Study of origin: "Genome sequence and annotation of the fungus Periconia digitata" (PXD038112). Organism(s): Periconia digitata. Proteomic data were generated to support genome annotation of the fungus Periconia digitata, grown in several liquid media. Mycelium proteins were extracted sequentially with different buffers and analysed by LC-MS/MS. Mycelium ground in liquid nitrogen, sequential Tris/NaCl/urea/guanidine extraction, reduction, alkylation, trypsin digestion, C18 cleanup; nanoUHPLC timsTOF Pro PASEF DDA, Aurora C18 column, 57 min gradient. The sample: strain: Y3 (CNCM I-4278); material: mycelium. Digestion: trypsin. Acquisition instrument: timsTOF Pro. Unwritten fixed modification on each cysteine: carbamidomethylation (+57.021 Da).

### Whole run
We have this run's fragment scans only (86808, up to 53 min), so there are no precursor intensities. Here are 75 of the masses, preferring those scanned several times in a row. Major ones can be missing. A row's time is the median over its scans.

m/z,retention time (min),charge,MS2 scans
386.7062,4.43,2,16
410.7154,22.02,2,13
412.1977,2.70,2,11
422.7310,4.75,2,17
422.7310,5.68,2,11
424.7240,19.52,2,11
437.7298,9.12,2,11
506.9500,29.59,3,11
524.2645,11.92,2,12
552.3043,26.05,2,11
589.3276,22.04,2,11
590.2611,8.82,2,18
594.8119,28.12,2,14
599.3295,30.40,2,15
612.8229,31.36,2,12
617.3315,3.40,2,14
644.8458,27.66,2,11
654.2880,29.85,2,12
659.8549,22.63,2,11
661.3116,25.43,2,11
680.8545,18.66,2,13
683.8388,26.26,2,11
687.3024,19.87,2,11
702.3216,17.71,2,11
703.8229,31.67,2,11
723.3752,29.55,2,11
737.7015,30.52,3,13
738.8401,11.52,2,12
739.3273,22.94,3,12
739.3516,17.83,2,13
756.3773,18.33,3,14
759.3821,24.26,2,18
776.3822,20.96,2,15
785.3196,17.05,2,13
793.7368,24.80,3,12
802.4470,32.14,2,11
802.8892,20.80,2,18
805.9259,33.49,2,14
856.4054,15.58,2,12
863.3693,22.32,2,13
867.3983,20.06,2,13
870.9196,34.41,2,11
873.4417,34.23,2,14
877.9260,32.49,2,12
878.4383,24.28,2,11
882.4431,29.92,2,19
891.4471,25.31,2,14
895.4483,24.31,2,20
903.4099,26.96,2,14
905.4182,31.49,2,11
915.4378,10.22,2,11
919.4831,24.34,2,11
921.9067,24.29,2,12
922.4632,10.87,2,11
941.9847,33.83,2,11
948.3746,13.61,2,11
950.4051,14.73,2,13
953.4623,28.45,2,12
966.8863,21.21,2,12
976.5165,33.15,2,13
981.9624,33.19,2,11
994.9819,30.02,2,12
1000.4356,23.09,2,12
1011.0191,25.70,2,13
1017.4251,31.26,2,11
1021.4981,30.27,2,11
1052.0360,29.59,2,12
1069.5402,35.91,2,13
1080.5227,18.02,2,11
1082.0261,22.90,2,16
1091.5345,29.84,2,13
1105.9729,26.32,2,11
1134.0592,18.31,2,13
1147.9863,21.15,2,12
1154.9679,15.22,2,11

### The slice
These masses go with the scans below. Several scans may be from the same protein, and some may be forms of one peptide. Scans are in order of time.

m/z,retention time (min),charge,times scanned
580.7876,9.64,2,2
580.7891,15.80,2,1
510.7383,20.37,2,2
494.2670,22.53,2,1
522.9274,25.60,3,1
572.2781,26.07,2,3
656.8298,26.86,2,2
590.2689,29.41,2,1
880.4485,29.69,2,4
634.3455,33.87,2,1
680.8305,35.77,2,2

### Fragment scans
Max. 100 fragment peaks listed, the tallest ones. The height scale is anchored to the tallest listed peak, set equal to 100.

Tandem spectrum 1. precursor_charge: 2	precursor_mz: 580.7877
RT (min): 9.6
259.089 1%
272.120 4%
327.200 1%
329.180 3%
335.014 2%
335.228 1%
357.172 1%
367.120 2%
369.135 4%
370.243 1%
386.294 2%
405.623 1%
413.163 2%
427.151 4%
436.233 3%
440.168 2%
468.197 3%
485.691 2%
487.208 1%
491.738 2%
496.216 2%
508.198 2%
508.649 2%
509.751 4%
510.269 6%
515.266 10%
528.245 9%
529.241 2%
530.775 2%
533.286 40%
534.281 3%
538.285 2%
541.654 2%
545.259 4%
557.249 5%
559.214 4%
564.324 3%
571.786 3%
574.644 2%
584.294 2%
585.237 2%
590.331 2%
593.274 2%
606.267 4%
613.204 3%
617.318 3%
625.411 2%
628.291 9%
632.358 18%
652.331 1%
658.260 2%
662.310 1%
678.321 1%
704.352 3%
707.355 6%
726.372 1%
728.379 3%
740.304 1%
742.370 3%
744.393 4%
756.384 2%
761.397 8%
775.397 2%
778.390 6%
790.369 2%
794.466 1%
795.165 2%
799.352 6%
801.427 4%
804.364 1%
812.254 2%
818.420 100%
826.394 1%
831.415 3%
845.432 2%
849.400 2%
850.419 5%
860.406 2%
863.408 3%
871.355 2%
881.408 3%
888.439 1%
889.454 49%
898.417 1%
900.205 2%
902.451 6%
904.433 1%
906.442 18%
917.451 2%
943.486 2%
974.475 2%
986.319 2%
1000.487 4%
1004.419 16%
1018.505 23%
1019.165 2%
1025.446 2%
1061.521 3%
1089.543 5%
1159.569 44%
What it could be:
1. AAEAGEVPTTSK (99%)
From: WD40 repeat-like protein (PDIGIT_LOCUS4540, A0A9W4UAS0)
Annotation:
436.23,y(4)
533.29,y(5)
632.36,y(6)
761.40,y(7)
818.42,y(8)
889.45,y(9)
1018.51,y(10)
509.75,y(10)++
1089.54,y(11)
272.12,b(3)
628.29,b(7)
826.39,b(9)
1000.49,y(10)-H2O
571.79,parent-H2O++
357.17,int AGEV

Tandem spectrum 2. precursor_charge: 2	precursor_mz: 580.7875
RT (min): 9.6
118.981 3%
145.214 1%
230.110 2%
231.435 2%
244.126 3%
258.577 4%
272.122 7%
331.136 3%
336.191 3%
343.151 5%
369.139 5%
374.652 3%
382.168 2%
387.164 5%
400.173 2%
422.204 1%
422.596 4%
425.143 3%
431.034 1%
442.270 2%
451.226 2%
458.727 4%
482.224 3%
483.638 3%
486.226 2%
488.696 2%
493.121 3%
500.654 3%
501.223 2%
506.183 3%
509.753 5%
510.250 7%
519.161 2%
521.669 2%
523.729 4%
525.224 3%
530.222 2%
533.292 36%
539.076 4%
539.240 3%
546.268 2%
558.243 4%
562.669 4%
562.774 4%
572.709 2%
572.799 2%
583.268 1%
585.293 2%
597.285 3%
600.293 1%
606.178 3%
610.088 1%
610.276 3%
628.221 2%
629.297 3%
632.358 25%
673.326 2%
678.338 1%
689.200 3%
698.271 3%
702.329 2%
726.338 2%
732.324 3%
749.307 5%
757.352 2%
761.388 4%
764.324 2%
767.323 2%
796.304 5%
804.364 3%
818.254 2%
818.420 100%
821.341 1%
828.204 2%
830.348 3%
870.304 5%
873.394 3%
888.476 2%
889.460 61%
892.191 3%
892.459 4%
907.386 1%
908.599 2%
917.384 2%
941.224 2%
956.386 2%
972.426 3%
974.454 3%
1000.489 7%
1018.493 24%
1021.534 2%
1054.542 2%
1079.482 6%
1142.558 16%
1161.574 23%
Same precursor as scan 1 and at about the same time. Recurring here: that scan's b(3), y(5), y(6), y(8), y(9), y(10) and y(10)++.
What it could be:
1. AAEAGEVPTTSK (90%)
From: WD40 repeat-like protein (PDIGIT_LOCUS4540, A0A9W4UAS0)
Annotation:
533.29,y(5)
632.36,y(6)
818.42,y(8)
889.46,y(9)
1018.49,y(10)
509.75,y(10)++
272.12,b(3)
1000.49,y(10)-H2O
382.17,b(5)-H2O
610.28,b(7)-H2O
244.13,a(3)

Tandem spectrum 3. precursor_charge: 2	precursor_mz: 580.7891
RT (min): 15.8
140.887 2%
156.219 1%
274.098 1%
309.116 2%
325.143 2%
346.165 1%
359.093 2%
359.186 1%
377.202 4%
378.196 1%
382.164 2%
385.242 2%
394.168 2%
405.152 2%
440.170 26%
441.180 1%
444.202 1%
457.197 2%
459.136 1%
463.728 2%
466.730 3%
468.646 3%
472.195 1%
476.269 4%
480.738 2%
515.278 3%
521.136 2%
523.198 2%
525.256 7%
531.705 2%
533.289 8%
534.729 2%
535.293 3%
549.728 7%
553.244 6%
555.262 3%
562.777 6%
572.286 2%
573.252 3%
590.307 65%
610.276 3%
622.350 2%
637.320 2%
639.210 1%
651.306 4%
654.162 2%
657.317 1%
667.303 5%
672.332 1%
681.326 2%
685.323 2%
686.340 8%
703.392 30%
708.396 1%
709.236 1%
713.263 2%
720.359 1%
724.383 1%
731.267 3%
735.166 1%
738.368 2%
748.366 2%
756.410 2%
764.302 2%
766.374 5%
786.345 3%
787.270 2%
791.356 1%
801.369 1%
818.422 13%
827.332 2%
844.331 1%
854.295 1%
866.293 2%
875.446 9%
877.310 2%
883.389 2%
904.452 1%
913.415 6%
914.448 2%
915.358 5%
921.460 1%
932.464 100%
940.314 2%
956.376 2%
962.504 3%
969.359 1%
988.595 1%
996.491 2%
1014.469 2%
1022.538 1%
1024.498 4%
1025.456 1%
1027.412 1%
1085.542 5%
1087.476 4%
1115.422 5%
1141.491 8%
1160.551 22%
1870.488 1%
What it could be:
1. EVGGDLGGVETK (99%)
From: WD40 repeat-like protein (PDIGIT_LOCUS4540, A0A9W4UAS0)
Annotation:
377.20,y(3)
476.27,y(4)
533.29,y(5)
590.31,y(6)
703.39,y(7)
818.42,y(8)
875.45,y(9)
932.46,y(10)
466.73,y(10)++
685.32,b(8)
913.42,b(10)
1014.47,b(11)
359.19,y(3)-H2O
515.28,y(5)-H2O
914.45,y(10)-H2O
440.17,b(5)-H2O
610.28,b(7)-H2O
667.30,b(8)-H2O
766.37,b(9)-H2O
657.32,a(8)
572.29,parent-NH3++

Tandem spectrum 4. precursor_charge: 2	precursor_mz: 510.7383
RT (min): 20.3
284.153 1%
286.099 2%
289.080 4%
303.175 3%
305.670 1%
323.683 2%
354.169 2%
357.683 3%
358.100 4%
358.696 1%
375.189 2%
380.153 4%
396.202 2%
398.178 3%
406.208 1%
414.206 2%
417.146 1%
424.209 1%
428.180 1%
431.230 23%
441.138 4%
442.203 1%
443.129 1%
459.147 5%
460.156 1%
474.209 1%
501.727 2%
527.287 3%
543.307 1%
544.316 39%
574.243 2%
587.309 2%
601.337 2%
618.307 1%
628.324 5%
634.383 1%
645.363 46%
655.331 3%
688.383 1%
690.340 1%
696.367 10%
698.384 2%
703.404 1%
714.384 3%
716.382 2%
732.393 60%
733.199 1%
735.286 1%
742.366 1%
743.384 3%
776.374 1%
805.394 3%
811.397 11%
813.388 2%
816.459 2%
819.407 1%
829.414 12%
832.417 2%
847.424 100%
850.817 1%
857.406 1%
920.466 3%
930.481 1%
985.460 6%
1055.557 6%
What it could be:
1. (+42.01)-MDSTLQQR (99%)
From: WD40 repeat-like protein (PDIGIT_LOCUS4540, A0A9W4UAS0)
Annotation:
303.18,y(2)
431.23,y(3)
544.32,y(4)
645.36,y(5)
732.39,y(6)
847.42,y(7)
424.21,y(7)++
289.08,b(2)
414.21,y(3)-NH3
527.29,y(4)-NH3
628.32,y(5)-NH3
714.38,y(6)-H2O
829.41,y(7)-H2O
358.10,b(3)-H2O
459.15,b(4)-H2O
501.73,parent-H2O++

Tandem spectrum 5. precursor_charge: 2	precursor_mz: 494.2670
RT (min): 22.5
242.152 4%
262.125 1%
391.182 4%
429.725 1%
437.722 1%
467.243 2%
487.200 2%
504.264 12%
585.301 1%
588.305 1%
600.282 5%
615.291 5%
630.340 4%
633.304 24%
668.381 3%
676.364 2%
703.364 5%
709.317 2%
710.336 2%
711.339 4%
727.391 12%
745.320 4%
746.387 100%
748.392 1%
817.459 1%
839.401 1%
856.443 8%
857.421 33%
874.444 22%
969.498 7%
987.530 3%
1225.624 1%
What it could be:
1. LQLLEDEK (65%)
From: rRNA-processing protein FYV7 (PDIGIT_LOCUS7145, A0A9W4UFT0), if the peptide is right
Annotation:
391.18,y(3)
633.30,y(5)
746.39,y(6)
874.44,y(7)
437.72,y(7)++
242.15,b(2)
615.29,y(5)-H2O
856.44,y(7)-H2O
857.42,y(7)-NH3
987.53,parent
487.20,int LEDE

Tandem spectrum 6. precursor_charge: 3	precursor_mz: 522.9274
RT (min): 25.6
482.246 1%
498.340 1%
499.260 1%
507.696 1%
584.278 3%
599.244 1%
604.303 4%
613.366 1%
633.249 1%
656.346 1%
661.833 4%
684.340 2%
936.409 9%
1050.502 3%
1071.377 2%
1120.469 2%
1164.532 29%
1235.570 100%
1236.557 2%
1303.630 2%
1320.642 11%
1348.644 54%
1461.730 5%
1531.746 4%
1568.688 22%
What it could be:
1. RGGLDQGHDIDAIIS (75%)
From: WD40 repeat-like protein (PDIGIT_LOCUS4540, A0A9W4UAS0), if the peptide is right
Annotation:
499.26,b(5)
684.34,b(7)
1164.53,b(11)
1235.57,b(12)
1348.64,b(13)
1461.73,b(14)
656.35,a(7)

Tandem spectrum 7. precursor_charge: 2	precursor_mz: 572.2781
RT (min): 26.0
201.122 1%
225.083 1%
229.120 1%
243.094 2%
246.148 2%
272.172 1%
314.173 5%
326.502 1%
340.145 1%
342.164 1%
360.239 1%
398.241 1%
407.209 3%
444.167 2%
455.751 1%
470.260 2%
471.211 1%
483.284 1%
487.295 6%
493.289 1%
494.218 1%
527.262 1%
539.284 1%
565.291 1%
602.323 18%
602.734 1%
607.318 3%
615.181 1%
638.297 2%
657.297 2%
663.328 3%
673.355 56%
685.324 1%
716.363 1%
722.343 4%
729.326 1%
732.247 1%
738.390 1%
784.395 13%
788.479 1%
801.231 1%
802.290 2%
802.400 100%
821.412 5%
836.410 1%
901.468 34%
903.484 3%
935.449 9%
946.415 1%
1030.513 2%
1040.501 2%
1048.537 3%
What it could be:
1. (+42.01)-AEVEADQLAR (99%)
From: Pre-mRNA-splicing factor PRP46 (PDIGIT_LOCUS937, A0A9W4XJZ6)
Annotation:
487.30,y(4)
602.32,y(5)
673.36,y(6)
802.40,y(7)
901.47,y(8)
1030.51,y(9)
243.09,b(2)
342.16,b(3)
471.21,b(4)
784.40,y(7)-H2O
225.08,b(2)-H2O
314.17,a(3)
444.17,int EADQ

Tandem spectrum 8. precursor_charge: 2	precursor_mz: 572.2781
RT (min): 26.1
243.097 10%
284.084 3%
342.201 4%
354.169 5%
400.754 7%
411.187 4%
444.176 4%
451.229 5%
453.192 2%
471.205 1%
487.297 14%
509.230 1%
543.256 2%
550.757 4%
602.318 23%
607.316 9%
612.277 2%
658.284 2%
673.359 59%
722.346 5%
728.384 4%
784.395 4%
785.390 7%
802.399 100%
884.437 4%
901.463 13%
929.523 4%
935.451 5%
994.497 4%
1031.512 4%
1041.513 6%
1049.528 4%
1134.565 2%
Same precursor as scan 7 and at about the same time. Recurring here: that scan's b(2), b(4), y(4), y(5), y(6), y(7) and y(8).
What it could be:
1. (+42.01)-AEVEADQLAR (99%)
From: Pre-mRNA-splicing factor PRP46 (PDIGIT_LOCUS937, A0A9W4XJZ6)
Annotation:
487.30,y(4)
602.32,y(5)
673.36,y(6)
802.40,y(7)
901.46,y(8)
451.23,y(8)++
243.10,b(2)
471.21,b(4)
784.40,y(7)-H2O
785.39,y(7)-NH3
884.44,y(8)-NH3
453.19,b(4)-H2O

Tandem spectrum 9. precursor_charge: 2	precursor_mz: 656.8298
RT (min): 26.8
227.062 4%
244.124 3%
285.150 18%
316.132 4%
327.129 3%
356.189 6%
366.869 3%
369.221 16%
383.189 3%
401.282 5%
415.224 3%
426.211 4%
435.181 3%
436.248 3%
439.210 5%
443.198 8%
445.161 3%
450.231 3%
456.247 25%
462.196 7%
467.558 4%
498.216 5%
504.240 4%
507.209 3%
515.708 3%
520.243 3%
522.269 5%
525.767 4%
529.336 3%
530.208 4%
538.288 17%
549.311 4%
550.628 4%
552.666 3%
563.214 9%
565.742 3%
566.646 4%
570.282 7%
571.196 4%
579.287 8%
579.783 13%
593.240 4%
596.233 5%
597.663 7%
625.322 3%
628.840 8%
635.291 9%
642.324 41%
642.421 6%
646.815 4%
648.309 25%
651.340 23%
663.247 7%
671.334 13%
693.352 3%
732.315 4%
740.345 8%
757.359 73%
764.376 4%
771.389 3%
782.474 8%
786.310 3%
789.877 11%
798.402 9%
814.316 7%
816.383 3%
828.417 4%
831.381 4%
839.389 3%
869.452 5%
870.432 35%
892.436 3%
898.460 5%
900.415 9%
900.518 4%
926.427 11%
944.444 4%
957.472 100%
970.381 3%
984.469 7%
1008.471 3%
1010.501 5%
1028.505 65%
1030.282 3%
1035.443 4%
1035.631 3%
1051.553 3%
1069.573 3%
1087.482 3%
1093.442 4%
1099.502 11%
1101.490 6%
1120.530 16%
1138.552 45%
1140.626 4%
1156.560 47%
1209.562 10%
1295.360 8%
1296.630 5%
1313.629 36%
What it could be:
1. GVQASIDWSPPR (99%)
From: WD40 repeat-like protein (PDIGIT_LOCUS4540, A0A9W4UAS0)
Annotation:
369.22,y(3)
456.25,y(4)
642.32,y(5)
757.36,y(6)
870.43,y(7)
957.47,y(8)
1028.51,y(9)
1156.56,y(10)
285.15,b(3)
356.19,b(4)
671.33,b(7)
944.44,b(9)
1138.55,b(11)
740.35,y(6)-NH3
1010.50,y(9)-H2O
570.28,y(10)-NH3++
538.29,b(6)-H2O
839.39,b(8)-H2O
926.43,b(9)-H2O
1120.53,b(11)-H2O
648.31,parent-NH3++

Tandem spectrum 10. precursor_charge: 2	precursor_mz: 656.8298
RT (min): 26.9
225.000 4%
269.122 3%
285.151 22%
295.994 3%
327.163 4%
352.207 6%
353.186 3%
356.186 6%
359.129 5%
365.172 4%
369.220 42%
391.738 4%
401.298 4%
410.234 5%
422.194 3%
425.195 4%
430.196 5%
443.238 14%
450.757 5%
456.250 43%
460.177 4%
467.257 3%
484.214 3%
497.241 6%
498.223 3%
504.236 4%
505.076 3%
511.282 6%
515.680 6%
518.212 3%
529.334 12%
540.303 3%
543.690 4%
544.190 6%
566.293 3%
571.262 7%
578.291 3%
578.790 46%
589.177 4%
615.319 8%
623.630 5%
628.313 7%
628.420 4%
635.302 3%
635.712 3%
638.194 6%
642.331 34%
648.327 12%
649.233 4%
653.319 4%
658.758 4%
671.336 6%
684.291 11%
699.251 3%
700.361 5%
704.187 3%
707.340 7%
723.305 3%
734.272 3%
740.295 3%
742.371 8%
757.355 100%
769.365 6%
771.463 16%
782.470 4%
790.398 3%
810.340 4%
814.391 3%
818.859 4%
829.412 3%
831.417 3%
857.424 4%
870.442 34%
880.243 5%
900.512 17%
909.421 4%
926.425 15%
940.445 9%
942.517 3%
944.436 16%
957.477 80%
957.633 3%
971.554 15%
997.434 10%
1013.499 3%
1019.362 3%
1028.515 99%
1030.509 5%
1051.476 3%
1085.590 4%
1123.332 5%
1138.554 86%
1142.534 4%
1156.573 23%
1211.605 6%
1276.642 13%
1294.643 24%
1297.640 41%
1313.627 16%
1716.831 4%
The same precursor as scan 9 and at about the same time. Shared peaks include that scan's y(3), y(4), y(5), y(6), y(7), y(8), y(9) and y(10).
What it could be:
1. GVQASIDWSPPR (99%)
From: WD40 repeat-like protein (PDIGIT_LOCUS4540, A0A9W4UAS0)
Annotation:
369.22,y(3)
456.25,y(4)
642.33,y(5)
757.36,y(6)
870.44,y(7)
957.48,y(8)
1028.52,y(9)
1156.57,y(10)
578.79,y(10)++
628.31,y(11)++
285.15,b(3)
356.19,b(4)
671.34,b(7)
857.42,b(8)
944.44,b(9)
1138.55,b(11)
940.45,y(8)-NH3
653.32,b(7)-H2O
926.43,b(9)-H2O
829.41,a(8)
648.33,parent-NH3++

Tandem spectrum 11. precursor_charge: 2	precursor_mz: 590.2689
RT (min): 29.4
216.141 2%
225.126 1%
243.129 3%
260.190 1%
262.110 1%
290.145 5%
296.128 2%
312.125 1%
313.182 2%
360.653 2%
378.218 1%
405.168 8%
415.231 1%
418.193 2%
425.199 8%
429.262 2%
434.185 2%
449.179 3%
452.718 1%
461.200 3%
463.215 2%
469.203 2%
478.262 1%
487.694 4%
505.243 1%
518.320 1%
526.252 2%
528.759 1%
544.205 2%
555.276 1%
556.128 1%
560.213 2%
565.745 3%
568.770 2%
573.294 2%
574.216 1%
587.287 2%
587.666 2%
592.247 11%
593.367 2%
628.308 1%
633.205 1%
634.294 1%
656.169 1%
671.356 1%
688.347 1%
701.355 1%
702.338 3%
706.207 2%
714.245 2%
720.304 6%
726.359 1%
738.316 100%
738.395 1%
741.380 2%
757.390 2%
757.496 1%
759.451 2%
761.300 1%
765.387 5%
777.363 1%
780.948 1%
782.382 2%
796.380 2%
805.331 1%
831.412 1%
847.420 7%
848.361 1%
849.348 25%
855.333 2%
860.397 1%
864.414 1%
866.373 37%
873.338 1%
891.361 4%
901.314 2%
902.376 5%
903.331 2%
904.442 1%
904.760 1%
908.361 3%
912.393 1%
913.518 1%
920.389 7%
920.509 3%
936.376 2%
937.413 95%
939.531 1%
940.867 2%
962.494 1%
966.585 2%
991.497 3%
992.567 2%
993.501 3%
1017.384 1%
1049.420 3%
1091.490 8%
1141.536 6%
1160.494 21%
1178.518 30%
What it could be:
1. EIAQFWDDR (99%)
From: WD40 repeat-like protein (PDIGIT_LOCUS4540, A0A9W4UAS0)
Annotation:
290.15,y(2)
405.17,y(3)
296.13,y(4)++
738.32,y(5)
866.37,y(6)
937.41,y(7)
469.20,y(7)++
243.13,b(2)
574.22,y(4)-NH3
720.30,y(5)-H2O
360.65,y(5)-H2O++
848.36,y(6)-H2O
849.35,y(6)-NH3
920.39,y(7)-NH3
225.13,b(2)-H2O
425.20,b(4)-NH3
449.18,int FWD

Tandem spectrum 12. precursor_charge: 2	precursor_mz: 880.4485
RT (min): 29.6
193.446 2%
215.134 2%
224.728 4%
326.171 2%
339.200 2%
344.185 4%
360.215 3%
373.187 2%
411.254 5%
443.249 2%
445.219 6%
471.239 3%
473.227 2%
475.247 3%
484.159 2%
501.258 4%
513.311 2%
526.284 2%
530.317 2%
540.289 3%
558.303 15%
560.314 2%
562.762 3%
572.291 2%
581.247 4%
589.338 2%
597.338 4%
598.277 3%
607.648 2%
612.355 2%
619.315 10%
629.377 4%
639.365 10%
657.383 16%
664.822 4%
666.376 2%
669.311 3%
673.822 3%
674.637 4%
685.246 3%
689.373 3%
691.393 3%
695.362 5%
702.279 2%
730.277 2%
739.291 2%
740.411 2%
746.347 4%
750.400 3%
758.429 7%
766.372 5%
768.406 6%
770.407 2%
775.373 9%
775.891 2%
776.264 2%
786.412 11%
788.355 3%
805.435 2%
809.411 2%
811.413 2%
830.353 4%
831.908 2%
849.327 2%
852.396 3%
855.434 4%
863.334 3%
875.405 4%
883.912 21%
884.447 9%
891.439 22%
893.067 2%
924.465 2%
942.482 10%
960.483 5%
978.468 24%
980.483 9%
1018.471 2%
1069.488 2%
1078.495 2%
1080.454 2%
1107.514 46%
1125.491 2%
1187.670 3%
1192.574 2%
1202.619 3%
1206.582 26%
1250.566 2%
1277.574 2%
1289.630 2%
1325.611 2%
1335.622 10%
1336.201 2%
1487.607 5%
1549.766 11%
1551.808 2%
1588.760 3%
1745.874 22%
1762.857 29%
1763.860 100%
What it could be: no reliable match

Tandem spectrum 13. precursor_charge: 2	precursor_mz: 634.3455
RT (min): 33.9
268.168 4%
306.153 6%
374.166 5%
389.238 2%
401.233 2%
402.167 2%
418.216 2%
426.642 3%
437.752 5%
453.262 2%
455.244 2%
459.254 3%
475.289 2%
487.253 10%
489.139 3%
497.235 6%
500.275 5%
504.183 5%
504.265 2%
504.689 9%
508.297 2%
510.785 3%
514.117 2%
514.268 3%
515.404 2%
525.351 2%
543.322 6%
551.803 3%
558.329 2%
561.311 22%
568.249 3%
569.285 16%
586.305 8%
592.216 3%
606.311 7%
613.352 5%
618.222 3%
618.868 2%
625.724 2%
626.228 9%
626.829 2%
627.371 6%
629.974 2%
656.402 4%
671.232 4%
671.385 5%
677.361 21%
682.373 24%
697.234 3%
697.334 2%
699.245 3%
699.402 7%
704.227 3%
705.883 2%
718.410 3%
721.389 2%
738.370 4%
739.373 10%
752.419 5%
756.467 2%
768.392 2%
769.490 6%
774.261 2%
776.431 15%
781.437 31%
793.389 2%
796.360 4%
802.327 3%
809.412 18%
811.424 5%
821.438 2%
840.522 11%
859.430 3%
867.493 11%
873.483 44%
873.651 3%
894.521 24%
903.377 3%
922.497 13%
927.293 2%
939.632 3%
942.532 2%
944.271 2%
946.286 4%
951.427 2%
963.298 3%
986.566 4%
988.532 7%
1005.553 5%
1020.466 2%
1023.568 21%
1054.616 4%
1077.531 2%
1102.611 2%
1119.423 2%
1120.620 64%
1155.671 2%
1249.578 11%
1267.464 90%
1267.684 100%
What it could be:
1. FPELVLASYTK (99%)
From: WD40 repeat-like protein (PDIGIT_LOCUS4540, A0A9W4UAS0)
Annotation:
569.29,y(5)
682.37,y(6)
781.44,y(7)
894.52,y(8)
1023.57,y(9)
1120.62,y(10)
374.17,b(3)
487.25,b(4)
699.40,b(6)
1005.55,y(9)-H2O
1102.61,y(10)-H2O
551.80,y(10)-H2O++
752.42,b(7)-H2O
459.25,a(4)
1267.68,parent

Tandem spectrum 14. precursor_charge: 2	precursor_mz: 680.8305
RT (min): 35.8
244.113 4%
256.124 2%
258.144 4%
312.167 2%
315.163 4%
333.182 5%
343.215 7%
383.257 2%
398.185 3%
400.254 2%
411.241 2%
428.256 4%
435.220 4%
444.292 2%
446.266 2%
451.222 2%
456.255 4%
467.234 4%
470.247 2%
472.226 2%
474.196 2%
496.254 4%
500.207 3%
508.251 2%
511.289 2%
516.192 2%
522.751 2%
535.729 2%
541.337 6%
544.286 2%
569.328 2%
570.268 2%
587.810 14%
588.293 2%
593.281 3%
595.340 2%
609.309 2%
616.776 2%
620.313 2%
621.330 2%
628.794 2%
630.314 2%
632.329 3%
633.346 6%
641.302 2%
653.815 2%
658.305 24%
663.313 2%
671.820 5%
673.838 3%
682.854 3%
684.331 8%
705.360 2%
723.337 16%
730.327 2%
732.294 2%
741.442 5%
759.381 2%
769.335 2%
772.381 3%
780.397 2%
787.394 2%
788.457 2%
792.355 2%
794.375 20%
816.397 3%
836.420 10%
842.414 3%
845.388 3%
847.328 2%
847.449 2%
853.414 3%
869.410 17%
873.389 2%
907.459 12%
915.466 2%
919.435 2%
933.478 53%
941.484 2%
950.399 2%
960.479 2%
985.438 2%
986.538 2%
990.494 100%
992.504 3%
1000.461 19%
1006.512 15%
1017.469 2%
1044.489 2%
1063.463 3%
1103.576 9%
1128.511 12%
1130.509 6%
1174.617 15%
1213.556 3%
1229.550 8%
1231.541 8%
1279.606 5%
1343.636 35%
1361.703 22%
What it could be:
1. APLGMVDQGMQTL (99%)
From: WD40 repeat-like protein (PDIGIT_LOCUS4540, A0A9W4UAS0)
Annotation:
792.36,y(7)
470.25,b(5)
684.33,b(7)
869.41,b(9)
1000.46,b(10)
1128.51,b(11)
1229.55,b(12)
794.38,b(8)-H2O
671.82,parent-H2O++

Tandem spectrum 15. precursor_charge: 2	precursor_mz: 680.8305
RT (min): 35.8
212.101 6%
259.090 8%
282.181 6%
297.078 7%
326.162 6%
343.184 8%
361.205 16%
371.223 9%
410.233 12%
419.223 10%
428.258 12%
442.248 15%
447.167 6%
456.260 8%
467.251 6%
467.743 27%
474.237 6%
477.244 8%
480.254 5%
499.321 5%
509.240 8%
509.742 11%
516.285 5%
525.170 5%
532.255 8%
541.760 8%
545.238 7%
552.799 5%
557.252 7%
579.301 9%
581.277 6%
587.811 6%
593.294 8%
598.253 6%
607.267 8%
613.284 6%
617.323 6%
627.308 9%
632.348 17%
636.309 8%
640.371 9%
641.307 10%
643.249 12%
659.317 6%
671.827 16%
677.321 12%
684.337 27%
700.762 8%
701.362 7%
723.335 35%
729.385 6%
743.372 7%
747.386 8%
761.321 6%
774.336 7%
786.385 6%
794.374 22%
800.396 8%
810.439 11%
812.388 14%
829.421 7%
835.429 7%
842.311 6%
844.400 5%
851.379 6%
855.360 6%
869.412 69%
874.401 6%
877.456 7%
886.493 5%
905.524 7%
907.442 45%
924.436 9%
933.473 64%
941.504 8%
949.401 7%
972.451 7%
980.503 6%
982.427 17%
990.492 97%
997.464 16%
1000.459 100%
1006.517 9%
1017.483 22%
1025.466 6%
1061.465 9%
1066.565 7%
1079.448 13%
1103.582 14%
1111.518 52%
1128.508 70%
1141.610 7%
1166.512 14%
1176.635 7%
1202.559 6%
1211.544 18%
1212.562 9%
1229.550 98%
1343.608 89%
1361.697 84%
The same precursor as scan 14 and at about the same time. Shared peaks include that scan's b(7), b(9), b(10), b(11) and b(12).
What it could be:
1. APLGMVDQGMQTL (99%)
From: WD40 repeat-like protein (PDIGIT_LOCUS4540, A0A9W4UAS0)
Annotation:
361.21,y(3)
677.32,y(6)
282.18,b(3)
684.34,b(7)
812.39,b(8)
869.41,b(9)
1000.46,b(10)
1128.51,b(11)
1229.55,b(12)
474.24,y(4)-H2O
659.32,y(6)-H2O
774.34,y(7)-H2O
874.40,y(8)-NH3
1061.47,y(10)-H2O
794.37,b(8)-H2O
982.43,b(10)-H2O
1211.54,b(12)-H2O
972.45,a(10)
671.83,parent-H2O++

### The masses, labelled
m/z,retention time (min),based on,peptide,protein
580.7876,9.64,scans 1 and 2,AAEAGEVPTTSK,WD40 repeat-like protein (A0A9W4UAS0)
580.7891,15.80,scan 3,EVGGDLGGVETK,WD40 repeat-like protein (A0A9W4UAS0)
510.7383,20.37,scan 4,(+42.01)-MDSTLQQR,WD40 repeat-like protein (A0A9W4UAS0)
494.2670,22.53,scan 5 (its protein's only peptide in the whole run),LQLLEDEK (uncertain),"rRNA-processing protein FYV7 (A0A9W4UFT0), if the peptide is right (rests on one peptide)"
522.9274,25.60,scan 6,RGGLDQGHDIDAIIS (uncertain),"WD40 repeat-like protein (A0A9W4UAS0), if the peptide is right"
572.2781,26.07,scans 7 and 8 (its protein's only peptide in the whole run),(+42.01)-AEVEADQLAR,Pre-mRNA-splicing factor PRP46 (A0A9W4XJZ6) (rests on one peptide)
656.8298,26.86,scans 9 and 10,GVQASIDWSPPR,WD40 repeat-like protein (A0A9W4UAS0)
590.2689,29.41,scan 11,EIAQFWDDR,WD40 repeat-like protein (A0A9W4UAS0)
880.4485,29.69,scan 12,unknown,-
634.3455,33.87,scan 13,FPELVLASYTK,WD40 repeat-like protein (A0A9W4UAS0)
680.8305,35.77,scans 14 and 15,APLGMVDQGMQTL,WD40 repeat-like protein (A0A9W4UAS0)

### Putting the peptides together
- Scans 1, 2, 3, 4, 9, 10, 11, 13, 14 and 15: 7 peptides of WD40 repeat-like protein (PDIGIT_LOCUS4540, A0A9W4UAS0). These scans cover residues 1-8, 113-125, 157-168, 221-232, 308-316, 332-342 and 679-690 of its 714 residues. Scan 6 may belong here too.